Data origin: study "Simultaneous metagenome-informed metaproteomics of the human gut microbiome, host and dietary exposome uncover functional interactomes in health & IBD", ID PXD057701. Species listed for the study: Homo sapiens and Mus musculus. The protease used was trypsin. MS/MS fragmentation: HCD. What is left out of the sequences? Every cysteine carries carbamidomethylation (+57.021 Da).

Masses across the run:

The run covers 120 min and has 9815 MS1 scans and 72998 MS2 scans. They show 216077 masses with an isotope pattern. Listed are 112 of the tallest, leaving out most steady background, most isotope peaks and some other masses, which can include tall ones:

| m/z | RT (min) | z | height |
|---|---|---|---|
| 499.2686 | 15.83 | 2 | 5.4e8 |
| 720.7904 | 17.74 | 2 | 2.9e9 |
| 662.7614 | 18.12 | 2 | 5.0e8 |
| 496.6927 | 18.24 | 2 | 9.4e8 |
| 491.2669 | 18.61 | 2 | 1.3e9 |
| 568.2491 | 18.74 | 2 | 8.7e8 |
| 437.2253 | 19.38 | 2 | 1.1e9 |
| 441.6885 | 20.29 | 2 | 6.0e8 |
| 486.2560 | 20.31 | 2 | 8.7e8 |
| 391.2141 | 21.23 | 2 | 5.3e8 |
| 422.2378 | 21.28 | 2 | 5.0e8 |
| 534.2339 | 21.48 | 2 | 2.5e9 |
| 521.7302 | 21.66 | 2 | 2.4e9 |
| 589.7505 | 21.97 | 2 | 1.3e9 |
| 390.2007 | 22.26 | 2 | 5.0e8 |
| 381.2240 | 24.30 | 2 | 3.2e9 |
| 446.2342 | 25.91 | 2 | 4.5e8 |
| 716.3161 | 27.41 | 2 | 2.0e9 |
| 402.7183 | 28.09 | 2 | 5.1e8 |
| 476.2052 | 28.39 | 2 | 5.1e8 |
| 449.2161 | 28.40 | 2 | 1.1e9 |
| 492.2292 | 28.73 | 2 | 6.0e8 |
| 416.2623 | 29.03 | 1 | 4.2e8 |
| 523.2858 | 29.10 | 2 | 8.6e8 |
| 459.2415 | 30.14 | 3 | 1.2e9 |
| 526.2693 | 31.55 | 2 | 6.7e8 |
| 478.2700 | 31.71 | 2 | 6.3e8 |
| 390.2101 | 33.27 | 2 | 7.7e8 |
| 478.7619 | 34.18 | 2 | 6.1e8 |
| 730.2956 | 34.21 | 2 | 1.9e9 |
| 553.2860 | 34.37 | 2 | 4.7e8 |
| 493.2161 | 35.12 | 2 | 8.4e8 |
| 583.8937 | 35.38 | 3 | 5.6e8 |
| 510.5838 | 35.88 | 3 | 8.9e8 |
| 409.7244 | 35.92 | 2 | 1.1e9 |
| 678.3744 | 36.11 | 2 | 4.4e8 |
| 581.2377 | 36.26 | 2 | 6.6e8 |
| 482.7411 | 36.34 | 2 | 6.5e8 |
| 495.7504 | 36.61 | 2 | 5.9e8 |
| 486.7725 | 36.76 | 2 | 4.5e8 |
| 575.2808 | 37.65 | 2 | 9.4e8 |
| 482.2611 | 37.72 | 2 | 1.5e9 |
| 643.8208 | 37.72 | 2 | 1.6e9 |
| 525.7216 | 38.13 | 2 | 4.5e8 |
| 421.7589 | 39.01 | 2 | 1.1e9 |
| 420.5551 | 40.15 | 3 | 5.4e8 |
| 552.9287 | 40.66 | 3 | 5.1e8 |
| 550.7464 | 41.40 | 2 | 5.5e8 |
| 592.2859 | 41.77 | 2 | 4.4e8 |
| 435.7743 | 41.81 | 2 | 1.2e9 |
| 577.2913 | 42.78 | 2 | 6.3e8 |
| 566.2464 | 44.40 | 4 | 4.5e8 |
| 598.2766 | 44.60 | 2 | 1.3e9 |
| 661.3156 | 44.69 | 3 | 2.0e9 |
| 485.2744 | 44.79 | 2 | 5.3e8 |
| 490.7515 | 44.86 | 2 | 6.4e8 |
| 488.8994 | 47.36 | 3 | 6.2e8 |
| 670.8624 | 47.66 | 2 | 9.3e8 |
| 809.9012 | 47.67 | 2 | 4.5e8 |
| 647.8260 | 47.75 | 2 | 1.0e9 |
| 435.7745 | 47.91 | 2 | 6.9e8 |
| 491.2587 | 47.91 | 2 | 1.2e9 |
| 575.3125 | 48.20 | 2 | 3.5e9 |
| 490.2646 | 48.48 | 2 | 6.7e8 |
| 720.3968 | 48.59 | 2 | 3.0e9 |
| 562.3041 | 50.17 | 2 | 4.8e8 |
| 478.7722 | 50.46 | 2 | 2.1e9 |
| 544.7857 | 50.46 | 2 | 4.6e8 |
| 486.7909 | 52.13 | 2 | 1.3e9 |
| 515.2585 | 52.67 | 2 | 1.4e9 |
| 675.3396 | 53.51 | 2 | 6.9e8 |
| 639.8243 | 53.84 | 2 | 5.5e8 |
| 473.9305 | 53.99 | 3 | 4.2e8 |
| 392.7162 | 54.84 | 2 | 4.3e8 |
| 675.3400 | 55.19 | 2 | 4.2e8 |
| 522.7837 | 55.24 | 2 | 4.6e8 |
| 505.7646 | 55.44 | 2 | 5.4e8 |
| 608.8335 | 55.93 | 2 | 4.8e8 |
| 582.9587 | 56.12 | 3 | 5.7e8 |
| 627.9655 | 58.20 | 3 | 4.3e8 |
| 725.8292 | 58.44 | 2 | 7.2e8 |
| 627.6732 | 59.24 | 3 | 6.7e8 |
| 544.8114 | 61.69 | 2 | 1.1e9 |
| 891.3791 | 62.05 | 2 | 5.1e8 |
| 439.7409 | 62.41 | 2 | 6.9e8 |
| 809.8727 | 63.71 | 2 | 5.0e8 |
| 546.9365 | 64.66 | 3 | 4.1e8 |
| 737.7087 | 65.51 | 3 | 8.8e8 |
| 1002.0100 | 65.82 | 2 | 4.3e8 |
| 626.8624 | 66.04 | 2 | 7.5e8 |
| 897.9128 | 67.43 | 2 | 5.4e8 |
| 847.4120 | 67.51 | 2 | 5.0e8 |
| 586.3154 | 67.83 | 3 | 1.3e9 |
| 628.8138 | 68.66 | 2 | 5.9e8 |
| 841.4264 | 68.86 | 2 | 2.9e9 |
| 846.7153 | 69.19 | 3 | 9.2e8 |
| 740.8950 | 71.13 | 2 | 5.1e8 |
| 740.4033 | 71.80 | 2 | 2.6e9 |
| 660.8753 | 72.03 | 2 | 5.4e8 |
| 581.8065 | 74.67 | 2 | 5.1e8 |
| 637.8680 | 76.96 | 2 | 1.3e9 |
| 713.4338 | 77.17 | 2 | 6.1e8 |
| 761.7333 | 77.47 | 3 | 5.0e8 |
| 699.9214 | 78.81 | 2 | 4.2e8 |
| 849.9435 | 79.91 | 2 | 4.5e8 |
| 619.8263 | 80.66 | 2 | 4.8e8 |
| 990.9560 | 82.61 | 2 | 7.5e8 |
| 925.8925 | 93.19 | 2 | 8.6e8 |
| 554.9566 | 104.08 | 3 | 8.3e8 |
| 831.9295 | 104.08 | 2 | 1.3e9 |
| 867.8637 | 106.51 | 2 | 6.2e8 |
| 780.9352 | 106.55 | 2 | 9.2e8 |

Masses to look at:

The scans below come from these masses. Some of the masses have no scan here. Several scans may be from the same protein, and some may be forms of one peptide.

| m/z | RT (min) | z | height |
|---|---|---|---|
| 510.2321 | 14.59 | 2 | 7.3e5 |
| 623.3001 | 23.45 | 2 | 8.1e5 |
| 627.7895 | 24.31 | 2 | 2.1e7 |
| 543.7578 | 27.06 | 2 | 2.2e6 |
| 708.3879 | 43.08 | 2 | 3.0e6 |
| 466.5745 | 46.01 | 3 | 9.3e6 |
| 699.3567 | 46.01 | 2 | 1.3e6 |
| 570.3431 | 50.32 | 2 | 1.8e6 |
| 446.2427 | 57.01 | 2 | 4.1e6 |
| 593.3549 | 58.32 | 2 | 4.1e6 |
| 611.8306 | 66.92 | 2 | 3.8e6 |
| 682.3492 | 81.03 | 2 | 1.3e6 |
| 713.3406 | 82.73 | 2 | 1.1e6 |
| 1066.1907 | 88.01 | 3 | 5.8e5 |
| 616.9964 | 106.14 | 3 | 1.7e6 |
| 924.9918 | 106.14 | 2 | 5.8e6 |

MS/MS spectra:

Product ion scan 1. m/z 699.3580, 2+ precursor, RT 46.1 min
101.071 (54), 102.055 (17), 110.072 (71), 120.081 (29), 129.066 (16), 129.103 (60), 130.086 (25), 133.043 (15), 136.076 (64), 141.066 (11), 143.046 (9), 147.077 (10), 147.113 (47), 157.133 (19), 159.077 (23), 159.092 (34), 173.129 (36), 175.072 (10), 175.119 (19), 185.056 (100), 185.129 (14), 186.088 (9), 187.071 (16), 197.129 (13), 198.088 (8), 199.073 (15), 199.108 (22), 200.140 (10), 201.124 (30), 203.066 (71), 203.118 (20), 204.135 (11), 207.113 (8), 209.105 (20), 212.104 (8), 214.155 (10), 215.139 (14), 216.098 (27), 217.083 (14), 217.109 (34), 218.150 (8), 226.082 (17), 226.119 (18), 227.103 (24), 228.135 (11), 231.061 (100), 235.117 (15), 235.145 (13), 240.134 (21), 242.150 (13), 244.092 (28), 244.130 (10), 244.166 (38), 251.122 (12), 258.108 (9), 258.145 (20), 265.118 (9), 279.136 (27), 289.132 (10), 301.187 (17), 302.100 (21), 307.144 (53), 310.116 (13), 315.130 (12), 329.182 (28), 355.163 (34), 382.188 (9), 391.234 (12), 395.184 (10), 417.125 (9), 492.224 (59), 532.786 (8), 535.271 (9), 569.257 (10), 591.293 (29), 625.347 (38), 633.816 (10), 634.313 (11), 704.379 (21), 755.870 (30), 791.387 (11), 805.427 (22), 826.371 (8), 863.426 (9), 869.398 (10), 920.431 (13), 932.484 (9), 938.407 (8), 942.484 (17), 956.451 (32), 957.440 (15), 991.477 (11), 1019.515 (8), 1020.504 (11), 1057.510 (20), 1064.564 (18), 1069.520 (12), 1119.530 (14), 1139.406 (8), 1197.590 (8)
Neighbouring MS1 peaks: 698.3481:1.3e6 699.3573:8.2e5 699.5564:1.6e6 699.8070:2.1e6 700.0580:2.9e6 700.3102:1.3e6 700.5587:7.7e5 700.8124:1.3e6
Possible identities:
1. LSGALSEDPHFPK: 0.99
Protein: Sulfhydryl oxidase 1 (Qsox1, Q8BND5, Mus musculus)
Marked peaks:
y1	147.11
y2	244.17
y3	391.23
y5	625.35
y8	956.45
y9^2	535.27
y11	1197.59
b2	201.12
b3	258.15
b4	329.18
y1-18	129.10
y1-17	130.09
y12-18^2	633.82
b3-18	240.13
a2	173.13
a4	301.19
internal SGA-18	198.09
internal SGA	216.10
internal GAL	242.15
internal PHF	382.19
Imm-E	102.06
Imm-H	110.07
Imm-F	120.08
y12-18^2 M+1	634.31
Looks chimeric with: DDADWAHGDSSQPEQVDHTLVGQCK, charge 4, m/z 699.56; its peaks: b2 231.06, b3 302.10, y2 307.14, b4 417.13, y4 492.22, y5 591.29, y6 704.38, y7 805.43, y8 942.48, y9 1057.51

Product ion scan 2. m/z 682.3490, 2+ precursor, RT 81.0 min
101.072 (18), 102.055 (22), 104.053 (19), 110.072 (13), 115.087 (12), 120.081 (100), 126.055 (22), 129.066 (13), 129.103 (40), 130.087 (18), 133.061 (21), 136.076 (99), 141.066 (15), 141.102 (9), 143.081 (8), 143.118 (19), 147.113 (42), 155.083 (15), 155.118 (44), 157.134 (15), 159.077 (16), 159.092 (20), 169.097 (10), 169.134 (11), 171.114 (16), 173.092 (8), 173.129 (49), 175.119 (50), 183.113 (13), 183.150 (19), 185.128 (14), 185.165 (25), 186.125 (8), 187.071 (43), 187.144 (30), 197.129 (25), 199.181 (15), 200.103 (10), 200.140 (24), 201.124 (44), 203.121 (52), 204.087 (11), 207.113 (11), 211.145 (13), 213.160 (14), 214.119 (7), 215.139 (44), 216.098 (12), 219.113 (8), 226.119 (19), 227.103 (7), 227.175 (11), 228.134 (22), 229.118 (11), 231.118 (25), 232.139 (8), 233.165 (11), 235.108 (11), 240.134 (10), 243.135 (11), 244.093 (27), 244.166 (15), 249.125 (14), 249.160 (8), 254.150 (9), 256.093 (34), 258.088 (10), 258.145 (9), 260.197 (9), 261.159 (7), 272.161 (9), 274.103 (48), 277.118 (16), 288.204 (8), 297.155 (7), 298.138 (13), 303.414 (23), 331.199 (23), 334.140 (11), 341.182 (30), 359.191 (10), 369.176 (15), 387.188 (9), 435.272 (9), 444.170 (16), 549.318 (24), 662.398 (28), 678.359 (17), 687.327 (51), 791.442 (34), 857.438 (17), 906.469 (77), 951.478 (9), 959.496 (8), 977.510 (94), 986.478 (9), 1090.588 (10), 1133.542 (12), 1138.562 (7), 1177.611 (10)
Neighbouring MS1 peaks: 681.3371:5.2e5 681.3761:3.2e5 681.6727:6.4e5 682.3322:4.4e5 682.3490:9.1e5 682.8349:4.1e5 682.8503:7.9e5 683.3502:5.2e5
Possible identities:
1. ADSLADEINFLR: 0.99
Protein: Keratin, type II cytoskeletal 6B (Krt6b, Q9Z331, Mus musculus) (or a close relative)
Marked peaks:
y1	175.12
y2	288.20
y3	435.27
y4	549.32
y5	662.40
y6	791.44
y7	906.47
y8	977.51
y9	1090.59
y10	1177.61
b2	187.07
b3	274.10
b4	387.19
y8-18	959.50
b3-18	256.09
b4-18	369.18
a2	159.08
a4	359.19
internal SLA-18	254.15
internal SLA	272.16
Imm-E	102.06
Imm-F	120.08

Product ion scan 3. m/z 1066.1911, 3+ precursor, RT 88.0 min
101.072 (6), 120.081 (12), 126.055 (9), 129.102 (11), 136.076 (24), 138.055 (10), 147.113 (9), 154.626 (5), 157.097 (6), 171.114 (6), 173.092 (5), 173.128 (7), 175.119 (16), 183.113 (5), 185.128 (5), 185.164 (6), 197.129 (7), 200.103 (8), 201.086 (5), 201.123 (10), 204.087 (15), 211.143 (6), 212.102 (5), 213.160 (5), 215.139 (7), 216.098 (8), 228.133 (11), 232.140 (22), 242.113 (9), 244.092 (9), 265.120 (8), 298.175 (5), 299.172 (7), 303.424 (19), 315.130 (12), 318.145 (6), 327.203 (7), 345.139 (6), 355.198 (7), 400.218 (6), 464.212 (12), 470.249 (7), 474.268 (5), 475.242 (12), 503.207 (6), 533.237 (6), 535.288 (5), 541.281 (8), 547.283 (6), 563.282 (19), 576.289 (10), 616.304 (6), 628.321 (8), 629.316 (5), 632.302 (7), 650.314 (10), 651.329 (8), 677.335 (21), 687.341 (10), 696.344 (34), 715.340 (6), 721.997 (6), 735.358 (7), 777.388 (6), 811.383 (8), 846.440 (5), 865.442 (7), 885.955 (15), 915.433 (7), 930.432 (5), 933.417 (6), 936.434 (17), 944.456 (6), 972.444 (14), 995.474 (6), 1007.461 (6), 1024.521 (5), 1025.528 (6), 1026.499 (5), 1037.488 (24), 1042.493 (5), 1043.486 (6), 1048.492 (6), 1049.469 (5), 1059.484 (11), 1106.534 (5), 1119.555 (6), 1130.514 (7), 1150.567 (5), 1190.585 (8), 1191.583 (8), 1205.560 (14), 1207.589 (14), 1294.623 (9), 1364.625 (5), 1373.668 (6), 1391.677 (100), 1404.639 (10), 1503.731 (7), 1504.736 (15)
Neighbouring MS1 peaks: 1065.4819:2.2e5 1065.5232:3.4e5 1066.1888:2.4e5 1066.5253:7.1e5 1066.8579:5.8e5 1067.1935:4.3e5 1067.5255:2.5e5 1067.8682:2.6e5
Possible identities:
1. YTAQVSPVCLASTNEALPSGLTCVTTGWGR: 0.99
Protein: Chymopasin (Ctrl, Q9ER05, Mus musculus)
Marked peaks:
y1	175.12
y2	232.14
y4	475.24
y5	576.29
y6	677.34
y8	936.43
y9	1037.49
y10	1150.57
y11	1207.59
y12	1294.62
y13	1391.68
y13^2	696.34
b2	265.12
b4	464.21
b5	563.28
b6	650.31
b8	846.44
b10	1119.56
b11	1190.59
y13-18	1373.67
y13-18^2	687.34
y19-17^2	995.47
b3-18	318.15
b6-18	632.30
a5	535.29
internal GL	171.11
internal TA	173.09
internal VT-28	173.13
internal VT-18	183.11
internal LA	185.13
internal PV	197.13
internal AQ	200.10
internal EA	201.09
internal VT	201.12
internal LP	211.14
internal LT	215.14
internal TN	216.10
internal QV	228.13
internal PSG	242.11
internal NE	244.09
internal LPS	298.18
internal AQV	299.17
internal NEA	315.13
internal TNE	345.14
internal LPSG	355.20
internal TAQV	400.22
internal PVCLA	541.28
Imm-Q	101.07
Imm-Y	136.08
b11 M+1	1191.58

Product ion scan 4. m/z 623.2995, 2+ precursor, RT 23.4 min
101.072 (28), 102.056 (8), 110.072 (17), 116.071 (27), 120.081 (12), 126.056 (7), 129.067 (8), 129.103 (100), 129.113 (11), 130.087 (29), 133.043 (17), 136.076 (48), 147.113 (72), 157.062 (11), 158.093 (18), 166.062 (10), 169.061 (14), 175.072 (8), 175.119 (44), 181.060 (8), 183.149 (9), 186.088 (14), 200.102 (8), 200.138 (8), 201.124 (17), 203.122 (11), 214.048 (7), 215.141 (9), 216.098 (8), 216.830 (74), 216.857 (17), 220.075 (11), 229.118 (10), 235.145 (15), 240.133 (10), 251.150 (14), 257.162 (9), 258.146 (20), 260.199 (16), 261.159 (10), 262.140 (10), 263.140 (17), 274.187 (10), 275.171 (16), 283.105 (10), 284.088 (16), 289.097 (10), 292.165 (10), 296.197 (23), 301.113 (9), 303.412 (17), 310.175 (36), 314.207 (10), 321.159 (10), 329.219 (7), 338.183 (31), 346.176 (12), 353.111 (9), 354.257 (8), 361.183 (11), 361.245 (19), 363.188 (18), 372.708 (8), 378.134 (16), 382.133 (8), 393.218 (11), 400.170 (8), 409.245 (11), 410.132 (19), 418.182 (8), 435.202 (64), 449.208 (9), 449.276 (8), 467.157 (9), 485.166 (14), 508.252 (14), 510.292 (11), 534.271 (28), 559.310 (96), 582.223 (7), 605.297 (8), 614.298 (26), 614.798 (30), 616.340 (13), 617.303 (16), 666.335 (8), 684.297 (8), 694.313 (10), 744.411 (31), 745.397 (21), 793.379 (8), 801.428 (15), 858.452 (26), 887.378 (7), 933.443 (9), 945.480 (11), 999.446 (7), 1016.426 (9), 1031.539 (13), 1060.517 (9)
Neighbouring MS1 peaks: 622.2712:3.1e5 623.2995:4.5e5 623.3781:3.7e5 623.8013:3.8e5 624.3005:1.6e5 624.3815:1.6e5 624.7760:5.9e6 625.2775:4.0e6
Possible identities:
1. QGDSGGPLVCQK: 0.99
Protein: Chymopasin (Ctrl, Q9ER05, Mus musculus)
Marked peaks:
y1	147.11
y2	275.17
y3	435.20
y4	534.27
y6	744.41
y6^2	372.71
y7	801.43
y8	858.45
y9	945.48
y10	1060.52
b2	186.09
b3	301.11
y1-18	129.10
y1-17	130.09
y2-18	257.16
y2-17	258.15
y3-17	418.18
b2-17	169.06
b3-18	283.11
b3-17	284.09
b6-17	485.17
b7-17	582.22
b8-18	694.31
b9-18	793.38
a1	101.07
a2	158.09
precursor-18^2	614.30
Imm-C(cam)	133.04
precursor-18^2 M+1	614.80

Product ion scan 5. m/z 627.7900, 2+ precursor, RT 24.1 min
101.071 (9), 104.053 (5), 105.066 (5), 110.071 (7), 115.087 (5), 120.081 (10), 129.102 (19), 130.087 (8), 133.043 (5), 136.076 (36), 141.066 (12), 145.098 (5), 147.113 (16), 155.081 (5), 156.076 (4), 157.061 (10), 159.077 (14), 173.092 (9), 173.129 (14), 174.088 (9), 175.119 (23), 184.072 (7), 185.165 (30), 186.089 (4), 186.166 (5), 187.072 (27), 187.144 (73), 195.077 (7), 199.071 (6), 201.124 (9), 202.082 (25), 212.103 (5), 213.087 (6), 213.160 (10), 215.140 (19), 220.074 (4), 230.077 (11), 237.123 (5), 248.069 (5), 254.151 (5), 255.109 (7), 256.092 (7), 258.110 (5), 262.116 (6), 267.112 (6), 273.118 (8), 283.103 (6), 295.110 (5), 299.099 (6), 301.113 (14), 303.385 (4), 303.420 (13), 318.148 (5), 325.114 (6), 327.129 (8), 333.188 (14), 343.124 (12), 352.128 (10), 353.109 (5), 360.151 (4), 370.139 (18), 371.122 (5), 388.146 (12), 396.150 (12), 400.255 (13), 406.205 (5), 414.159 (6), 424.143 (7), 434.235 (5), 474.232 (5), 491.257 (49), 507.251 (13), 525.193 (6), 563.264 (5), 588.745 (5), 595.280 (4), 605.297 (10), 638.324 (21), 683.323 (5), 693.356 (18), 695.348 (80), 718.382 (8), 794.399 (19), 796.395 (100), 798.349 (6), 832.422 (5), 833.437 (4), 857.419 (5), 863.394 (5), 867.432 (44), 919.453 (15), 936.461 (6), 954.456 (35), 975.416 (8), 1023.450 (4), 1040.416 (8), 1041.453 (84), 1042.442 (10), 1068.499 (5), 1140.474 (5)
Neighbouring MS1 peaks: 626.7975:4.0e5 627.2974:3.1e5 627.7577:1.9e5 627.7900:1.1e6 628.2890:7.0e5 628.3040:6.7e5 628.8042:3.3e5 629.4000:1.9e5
Possible identities:
1. ADNSATGFGTGTR: 0.99
Protein: Aminopeptidase N (Anpep, P97449, Mus musculus)
Marked peaks:
y1	175.12
y3	333.19
y4	434.24
y5	491.26
y6	638.32
y7	695.35
y8	796.40
y9	867.43
y10	954.46
y11	1068.50
b2	187.07
b3	301.11
b4	388.15
y5-17	474.23
y10-18	936.46
b3-18	283.10
b4-18	370.14
b4-17	371.12
a2	159.08
a3	273.12
a4	360.15
internal GFG	262.12
Imm-F	120.08
Looks chimeric with: TISCTSVTSSGR, charge 2, m/z 628.30; its peaks: b2 215.14, y4 406.21, y5 507.25, y7 693.36, y8 794.40

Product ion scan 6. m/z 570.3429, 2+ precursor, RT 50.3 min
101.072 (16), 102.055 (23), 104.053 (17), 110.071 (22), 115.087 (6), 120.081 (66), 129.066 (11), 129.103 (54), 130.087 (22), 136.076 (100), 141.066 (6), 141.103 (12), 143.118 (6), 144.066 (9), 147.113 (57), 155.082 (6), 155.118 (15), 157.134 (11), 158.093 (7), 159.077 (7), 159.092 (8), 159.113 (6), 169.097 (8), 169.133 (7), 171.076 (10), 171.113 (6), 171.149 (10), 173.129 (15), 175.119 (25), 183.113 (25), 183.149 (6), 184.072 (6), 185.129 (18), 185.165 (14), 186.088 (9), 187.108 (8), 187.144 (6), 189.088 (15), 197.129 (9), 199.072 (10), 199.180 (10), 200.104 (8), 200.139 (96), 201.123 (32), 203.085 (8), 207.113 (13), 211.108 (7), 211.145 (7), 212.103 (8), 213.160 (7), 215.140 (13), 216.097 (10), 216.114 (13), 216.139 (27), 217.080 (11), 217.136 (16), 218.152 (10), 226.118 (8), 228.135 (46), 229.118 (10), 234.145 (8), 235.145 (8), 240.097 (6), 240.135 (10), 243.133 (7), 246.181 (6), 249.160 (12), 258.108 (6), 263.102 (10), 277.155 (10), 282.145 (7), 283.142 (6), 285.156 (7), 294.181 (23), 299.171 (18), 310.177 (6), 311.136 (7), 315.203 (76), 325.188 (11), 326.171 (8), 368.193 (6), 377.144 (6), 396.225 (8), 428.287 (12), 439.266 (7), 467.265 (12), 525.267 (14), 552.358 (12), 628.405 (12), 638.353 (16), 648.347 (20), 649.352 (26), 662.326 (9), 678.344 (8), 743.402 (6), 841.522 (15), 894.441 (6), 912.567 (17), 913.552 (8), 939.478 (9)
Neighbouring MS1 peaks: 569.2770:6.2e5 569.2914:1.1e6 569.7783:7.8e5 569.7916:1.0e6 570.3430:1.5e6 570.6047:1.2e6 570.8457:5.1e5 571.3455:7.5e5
Possible identities: unknown

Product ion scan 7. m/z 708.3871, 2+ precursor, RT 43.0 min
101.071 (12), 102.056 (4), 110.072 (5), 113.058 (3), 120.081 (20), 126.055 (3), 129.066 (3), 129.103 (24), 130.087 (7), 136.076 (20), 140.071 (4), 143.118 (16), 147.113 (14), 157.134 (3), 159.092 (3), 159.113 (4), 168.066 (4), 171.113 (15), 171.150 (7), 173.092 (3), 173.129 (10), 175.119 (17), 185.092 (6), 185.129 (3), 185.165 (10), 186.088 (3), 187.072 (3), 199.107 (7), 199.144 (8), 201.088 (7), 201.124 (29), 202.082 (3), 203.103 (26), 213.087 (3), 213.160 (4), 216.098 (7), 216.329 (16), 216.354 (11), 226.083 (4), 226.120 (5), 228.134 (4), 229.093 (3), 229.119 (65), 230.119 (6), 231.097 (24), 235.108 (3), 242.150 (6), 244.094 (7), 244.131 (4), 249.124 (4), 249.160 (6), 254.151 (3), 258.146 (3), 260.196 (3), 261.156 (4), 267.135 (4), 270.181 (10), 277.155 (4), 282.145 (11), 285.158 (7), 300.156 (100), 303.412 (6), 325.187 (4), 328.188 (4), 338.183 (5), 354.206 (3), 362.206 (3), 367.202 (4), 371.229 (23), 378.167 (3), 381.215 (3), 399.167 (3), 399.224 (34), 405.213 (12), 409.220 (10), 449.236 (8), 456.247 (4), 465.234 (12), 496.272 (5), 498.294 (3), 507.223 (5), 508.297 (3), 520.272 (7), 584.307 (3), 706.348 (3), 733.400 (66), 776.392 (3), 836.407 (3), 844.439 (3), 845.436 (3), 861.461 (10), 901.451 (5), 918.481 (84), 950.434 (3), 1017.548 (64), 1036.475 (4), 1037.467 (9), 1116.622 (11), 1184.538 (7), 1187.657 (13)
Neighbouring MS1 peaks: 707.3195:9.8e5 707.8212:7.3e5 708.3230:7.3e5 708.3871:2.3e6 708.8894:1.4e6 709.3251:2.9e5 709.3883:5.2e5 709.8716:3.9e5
Possible identities:
1. DLAVVDVRTGTNR: 0.35
2. something unlisted: 0.65
Protein: Nucleolin (Ncl, P09405, Mus musculus), if the peptide is right
Marked peaks:
y1	175.12
y8	918.48
y9	1017.55
y10	1116.62
y11	1187.66
b2	229.12
b3	300.16
b4	399.22
b5	498.29
y8-17	901.45
b3-18	282.15
b4-18	381.22
a2	201.12
a4	371.23
internal AV-28	143.12
internal LA-28	157.13
internal AV	171.11
internal VV-28	171.15
internal LA	185.13
internal VV	199.14
internal TN	216.10
internal AVV	270.18

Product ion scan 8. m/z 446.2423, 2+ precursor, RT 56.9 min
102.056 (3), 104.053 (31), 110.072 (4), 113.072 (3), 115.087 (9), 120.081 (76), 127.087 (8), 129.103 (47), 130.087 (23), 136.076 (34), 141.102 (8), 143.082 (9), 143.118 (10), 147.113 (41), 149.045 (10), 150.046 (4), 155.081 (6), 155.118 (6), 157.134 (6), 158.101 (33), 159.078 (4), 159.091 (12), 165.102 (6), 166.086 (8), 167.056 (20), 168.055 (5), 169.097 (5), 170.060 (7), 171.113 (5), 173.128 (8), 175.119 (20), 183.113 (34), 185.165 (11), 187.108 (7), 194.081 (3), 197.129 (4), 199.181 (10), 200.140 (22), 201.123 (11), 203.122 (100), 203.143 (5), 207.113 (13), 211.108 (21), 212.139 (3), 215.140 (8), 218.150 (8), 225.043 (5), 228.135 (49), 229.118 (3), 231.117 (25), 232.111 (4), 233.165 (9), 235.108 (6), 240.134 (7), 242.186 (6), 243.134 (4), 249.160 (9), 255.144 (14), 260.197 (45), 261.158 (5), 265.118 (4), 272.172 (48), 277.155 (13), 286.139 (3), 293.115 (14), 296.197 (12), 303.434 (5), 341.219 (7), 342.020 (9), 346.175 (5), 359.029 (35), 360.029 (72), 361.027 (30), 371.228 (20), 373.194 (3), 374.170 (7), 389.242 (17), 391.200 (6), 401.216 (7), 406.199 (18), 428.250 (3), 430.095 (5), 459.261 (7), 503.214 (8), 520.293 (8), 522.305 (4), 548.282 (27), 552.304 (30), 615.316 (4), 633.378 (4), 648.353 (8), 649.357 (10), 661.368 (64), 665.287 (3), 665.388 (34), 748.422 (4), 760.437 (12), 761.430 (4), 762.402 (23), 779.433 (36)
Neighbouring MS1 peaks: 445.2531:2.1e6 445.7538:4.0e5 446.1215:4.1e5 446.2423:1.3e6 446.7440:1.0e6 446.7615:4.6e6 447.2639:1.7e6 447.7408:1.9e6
Possible identities:
1. MVICQLK: 0.98
Protein: Tesmin (Tesmin, Q9WTJ6, Mus musculus)
Marked peaks:
y1	147.11
y2	260.20
y4	548.28
y5	661.37
y6	760.44
b2	231.12
y1-18	129.10
y1-17	130.09
y2-18	242.19
y3-17	371.23
a2	203.12
Imm-M	104.05

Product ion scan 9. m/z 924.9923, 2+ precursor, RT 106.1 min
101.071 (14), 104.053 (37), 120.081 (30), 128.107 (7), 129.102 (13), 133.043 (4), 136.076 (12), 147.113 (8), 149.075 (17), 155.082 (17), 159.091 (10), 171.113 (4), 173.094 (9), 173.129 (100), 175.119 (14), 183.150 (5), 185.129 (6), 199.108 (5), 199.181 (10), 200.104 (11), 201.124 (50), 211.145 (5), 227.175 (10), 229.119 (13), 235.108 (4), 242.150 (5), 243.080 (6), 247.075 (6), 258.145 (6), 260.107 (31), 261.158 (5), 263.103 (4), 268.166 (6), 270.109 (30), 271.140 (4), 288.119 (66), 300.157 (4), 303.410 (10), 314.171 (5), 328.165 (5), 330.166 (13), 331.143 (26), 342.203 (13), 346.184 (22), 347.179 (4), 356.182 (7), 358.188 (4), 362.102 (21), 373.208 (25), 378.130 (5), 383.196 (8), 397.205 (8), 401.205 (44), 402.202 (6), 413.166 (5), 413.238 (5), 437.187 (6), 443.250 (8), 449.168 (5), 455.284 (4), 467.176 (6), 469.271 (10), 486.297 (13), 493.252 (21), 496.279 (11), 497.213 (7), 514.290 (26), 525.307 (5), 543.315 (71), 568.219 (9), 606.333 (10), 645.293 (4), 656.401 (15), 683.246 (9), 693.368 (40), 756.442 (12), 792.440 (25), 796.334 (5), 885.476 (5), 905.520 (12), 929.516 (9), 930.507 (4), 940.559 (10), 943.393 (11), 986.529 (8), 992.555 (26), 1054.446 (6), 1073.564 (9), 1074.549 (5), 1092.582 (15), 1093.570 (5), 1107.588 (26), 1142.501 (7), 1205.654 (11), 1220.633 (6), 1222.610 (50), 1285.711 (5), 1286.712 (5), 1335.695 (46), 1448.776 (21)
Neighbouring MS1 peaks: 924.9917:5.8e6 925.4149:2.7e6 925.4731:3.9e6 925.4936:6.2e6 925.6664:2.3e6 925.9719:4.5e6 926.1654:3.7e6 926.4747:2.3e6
Possible identities:
1. ATDLLLDDSLVSLFGNR: 0.99
Protein: Peroxiredoxin-5, mitochondrial (Prdx5, P99029, Mus musculus)
Marked peaks:
y1	175.12
y3	346.18
y4	493.25
y5	606.33
y6	693.37
y7	792.44
y8	905.52
y9	992.56
y10	1107.59
y11	1222.61
y12	1335.70
y13	1448.78
b2	173.09
b3	288.12
b4	401.21
b5	514.29
b2-18	155.08
b3-18	270.11
b4-18	383.20
b5-18	496.28
a4	373.21
a5	486.30
internal TDL	330.17
internal DLL	342.20
internal TDLL	443.25
internal DLLL	455.28
Imm-F	120.08
Looks chimeric with: TVMDDFAQFLDTCCK, charge 2, m/z 925.90; its peaks: y1 147.11, b2 201.12, y3 467.18, y4 568.22, y5 683.25, y6 796.33, y9 1142.50

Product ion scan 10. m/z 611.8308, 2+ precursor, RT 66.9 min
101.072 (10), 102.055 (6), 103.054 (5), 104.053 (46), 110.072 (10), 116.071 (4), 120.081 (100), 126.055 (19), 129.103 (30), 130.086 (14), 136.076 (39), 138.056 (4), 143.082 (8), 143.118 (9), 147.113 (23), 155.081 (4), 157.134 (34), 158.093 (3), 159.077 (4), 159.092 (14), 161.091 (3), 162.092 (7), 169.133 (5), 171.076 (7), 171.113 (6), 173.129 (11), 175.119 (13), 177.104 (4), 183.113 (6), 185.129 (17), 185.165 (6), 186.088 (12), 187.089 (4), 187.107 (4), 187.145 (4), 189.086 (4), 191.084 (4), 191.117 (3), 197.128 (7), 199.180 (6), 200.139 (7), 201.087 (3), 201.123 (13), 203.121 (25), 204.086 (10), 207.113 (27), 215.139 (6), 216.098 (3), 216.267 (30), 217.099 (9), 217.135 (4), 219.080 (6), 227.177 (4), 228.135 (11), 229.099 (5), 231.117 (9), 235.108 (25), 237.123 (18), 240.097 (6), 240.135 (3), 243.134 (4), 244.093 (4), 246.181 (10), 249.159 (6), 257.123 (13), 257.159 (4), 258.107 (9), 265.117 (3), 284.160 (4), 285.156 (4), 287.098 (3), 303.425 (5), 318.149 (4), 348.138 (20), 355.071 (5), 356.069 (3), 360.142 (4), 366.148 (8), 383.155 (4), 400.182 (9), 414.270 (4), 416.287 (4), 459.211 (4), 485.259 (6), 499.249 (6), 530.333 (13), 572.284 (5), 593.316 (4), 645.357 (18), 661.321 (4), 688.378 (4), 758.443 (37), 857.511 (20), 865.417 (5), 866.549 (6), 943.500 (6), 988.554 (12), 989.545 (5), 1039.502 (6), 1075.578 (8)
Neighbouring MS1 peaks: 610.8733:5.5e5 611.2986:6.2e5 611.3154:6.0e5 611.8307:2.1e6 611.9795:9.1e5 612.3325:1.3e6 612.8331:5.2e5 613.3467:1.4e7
Possible identities:
1. FSMVIDNGIVK: 0.99
Protein: Peroxiredoxin-5, mitochondrial (Prdx5, P99029, Mus musculus)
Marked peaks:
y1	147.11
y2	246.18
y4	416.29
y5	530.33
y6	645.36
y7	758.44
y8	857.51
y9	988.55
y10	1075.58
b2	235.11
b3	366.15
y1-18	129.10
y1-17	130.09
y5-17^2	257.16
b2-18	217.10
b3-18	348.14
a2	207.11
internal NGI	285.16
internal DNG	287.10
internal SMV	318.15
internal IDNG	400.18
Imm-M	104.05
Imm-F	120.08

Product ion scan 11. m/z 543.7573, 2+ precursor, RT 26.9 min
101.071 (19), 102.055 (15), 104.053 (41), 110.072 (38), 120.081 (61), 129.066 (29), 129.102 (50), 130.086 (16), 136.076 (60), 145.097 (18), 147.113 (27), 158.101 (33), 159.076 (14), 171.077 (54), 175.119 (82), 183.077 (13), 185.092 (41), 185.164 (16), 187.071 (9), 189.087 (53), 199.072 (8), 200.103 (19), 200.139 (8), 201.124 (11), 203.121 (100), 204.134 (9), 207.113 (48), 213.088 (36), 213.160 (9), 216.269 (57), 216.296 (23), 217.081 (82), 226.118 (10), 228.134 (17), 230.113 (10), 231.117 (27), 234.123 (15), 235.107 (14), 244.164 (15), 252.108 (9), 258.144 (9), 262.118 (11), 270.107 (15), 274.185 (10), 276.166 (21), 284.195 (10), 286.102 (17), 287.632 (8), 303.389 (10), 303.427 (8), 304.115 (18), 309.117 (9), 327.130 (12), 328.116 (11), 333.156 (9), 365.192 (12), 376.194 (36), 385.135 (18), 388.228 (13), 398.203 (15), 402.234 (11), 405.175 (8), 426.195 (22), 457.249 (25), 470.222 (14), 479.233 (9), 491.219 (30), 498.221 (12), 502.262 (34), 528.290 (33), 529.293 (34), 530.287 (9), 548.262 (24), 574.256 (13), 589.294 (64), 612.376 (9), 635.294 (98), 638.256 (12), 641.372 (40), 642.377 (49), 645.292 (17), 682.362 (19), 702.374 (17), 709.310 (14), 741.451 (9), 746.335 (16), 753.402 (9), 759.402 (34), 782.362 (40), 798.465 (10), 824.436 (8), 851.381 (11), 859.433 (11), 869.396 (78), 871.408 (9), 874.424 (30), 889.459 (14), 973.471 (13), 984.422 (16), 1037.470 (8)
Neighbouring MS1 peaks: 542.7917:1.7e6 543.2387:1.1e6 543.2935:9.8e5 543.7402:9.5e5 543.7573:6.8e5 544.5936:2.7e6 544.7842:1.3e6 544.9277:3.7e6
Possible identities:
1. DPN(deam)GLSPETR: 0.99
Protein: Retinol-binding protein 4 (Rbp4, Q00724, Mus musculus)
Marked peaks:
y1	175.12
y2	276.17
y4	502.26
y5	589.29
y6	702.37
y7	759.40
y8	874.42
b2	213.09
b3	328.12
b4	385.14
b5	498.22
a2	185.09
a5	470.22
Imm-E	102.06

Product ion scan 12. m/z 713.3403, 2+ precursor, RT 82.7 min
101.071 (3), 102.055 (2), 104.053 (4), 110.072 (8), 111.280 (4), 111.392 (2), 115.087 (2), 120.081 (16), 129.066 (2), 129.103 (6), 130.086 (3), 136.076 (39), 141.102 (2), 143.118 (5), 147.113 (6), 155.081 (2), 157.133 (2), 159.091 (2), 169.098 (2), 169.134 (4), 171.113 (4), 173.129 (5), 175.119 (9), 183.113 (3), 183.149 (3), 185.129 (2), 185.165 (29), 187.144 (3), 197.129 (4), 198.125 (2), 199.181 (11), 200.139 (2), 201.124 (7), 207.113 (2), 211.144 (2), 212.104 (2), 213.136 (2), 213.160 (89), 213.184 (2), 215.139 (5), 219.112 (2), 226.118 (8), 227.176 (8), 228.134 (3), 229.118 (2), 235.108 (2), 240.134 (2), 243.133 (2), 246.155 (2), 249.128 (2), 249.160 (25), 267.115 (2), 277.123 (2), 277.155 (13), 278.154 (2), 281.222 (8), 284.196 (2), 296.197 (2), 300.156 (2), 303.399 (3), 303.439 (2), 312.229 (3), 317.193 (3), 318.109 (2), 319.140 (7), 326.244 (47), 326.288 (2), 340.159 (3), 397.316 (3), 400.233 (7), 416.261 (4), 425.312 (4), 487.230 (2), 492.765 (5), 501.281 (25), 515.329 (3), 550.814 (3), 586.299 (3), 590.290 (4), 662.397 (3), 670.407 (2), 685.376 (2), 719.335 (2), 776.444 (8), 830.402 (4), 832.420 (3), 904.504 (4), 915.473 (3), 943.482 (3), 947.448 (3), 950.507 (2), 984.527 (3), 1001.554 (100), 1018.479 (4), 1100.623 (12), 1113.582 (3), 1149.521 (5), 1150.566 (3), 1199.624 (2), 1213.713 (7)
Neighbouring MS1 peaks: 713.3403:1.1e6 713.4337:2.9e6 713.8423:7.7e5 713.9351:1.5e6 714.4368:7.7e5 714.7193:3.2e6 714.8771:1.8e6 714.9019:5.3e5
Possible identities:
1. IYMADLESALHY: 0.90
Protein: Sulfhydryl oxidase 1 (Qsox1, Q8BND5, Mus musculus)
Marked peaks:
y2	319.14
y5	590.29
y6	719.34
y7	832.42
y8	947.45
y9	1018.48
y10	1149.52
b2	277.16
a2	249.16
Imm-E	102.06
Imm-M	104.05
Imm-H	110.07
Imm-Y	136.08

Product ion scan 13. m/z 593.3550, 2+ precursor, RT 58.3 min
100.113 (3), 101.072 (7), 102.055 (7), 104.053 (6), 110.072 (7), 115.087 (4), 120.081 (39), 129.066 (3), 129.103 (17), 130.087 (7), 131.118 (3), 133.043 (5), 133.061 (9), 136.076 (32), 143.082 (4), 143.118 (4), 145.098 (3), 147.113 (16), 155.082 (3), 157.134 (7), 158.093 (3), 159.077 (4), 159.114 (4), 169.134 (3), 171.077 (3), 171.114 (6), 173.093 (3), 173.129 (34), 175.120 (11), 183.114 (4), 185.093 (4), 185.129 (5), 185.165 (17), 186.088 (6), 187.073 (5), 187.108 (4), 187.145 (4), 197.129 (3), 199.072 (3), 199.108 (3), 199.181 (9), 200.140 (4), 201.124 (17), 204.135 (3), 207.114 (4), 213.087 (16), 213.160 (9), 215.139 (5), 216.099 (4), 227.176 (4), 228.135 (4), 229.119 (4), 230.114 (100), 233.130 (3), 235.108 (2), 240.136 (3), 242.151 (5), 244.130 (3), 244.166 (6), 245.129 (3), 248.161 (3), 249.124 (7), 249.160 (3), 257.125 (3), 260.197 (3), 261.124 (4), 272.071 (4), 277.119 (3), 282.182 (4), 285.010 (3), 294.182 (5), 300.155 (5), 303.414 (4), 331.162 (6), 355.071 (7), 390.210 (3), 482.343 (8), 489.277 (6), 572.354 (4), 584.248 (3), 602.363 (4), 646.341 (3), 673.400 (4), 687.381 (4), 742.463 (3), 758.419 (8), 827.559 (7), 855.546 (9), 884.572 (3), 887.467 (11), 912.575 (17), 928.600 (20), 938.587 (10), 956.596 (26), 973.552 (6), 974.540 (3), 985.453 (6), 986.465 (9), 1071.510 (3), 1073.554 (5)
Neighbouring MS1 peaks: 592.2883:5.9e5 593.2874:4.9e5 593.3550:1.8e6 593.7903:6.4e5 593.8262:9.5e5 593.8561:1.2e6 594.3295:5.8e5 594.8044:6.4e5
Possible identities:
1. VILRPYLTPN: 0.99
Protein: Aminopeptidase N (Anpep, P97449, Mus musculus)
Marked peaks:
y1	133.06
y2	230.11
y3	331.16
y8	973.55
b2	213.16
b4	482.34
b6	742.46
b7	855.55
b8	956.60
y2-17	213.09
b8-18	938.59
a2	185.17
a8	928.60
Imm-Y	136.08

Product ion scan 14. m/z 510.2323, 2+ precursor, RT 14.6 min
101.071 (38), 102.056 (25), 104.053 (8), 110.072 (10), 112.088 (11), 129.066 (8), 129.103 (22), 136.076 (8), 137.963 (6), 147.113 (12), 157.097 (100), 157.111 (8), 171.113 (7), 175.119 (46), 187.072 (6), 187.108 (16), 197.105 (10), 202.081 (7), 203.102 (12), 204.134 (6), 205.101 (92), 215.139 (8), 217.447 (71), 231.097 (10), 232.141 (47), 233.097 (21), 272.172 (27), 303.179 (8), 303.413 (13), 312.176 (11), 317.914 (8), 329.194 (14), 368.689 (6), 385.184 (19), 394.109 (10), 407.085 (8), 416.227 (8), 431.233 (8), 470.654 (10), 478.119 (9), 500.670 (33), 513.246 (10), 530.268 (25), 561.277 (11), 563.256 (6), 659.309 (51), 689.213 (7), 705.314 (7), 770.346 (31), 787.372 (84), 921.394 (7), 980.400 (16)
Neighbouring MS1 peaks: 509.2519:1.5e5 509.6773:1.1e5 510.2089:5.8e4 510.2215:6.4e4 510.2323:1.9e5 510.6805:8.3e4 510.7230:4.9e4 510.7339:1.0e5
Possible identities:
1. TMQENSGPR: 0.99
Protein: Complement C1s-1 subcomponent (C1s1, Q8CG14, Mus musculus) (or a close relative)
Marked peaks:
y1	175.12
y2	272.17
y3	329.19
y4	416.23
y5	530.27
y6	659.31
y7	787.37
b2	233.10
y1-18	157.11
y5-17	513.25
y7-17	770.35
y7-18^2	385.18
a2	205.10
internal NS	202.08
Imm-Q	101.07
Imm-E	102.06
Imm-M	104.05
Imm-R-17	112.09

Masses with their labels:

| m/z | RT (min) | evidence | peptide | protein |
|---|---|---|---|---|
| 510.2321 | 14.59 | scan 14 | TMQENSGPR | C1s1 (or a close relative) |
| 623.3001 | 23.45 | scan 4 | QGDSGGPLVCQK | Ctrl |
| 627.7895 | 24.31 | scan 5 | ADNSATGFGTGTR | Anpep |
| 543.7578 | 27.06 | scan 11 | DPN(deam)GLSPETR | Rbp4 |
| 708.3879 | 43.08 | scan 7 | DLAVVDVRTGTNR (only a guess) | Ncl, if the peptide is right |
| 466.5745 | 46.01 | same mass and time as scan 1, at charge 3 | LSGALSEDPHFPK | Qsox1 |
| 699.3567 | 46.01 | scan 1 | LSGALSEDPHFPK | Qsox1 |
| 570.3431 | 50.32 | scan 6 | unknown | - |
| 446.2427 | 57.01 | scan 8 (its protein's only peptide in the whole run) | MVICQLK | Tesmin (rests on one peptide) |
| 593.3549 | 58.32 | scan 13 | VILRPYLTPN | Anpep |
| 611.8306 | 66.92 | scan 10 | FSMVIDNGIVK | Prdx5 |
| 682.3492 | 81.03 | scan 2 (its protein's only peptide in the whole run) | ADSLADEINFLR | Krt6b (or a close relative) (rests on one peptide) |
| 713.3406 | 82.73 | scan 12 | IYMADLESALHY | Qsox1 |
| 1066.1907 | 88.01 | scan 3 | YTAQVSPVCLASTNEALPSGLTCVTTGWGR | Ctrl |
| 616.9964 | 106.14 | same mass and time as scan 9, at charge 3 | ATDLLLDDSLVSLFGNR | Prdx5 |
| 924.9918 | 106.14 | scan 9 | ATDLLLDDSLVSLFGNR | Prdx5 |

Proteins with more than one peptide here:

- Scans 1 and 12: 2 peptides of Sulfhydryl oxidase 1 (Qsox1, Q8BND5, Mus musculus). These scans cover residues 302-313 and 491-503 of its 748 residues.
- Scans 3 and 4: 2 peptides of Chymopasin (Ctrl, Q9ER05, Mus musculus). These scans cover residues 133-162 and 211-222 of its 264 residues.
- Scans 5 and 13: 2 peptides of Aminopeptidase N (Anpep, P97449, Mus musculus). These scans cover residues 87-96 and 922-934 of its 966 residues.
- Scans 9 and 10: 2 peptides of Peroxiredoxin-5, mitochondrial (Prdx5, P99029, Mus musculus). These scans cover residues 156-172 and 177-187 of its 210 residues.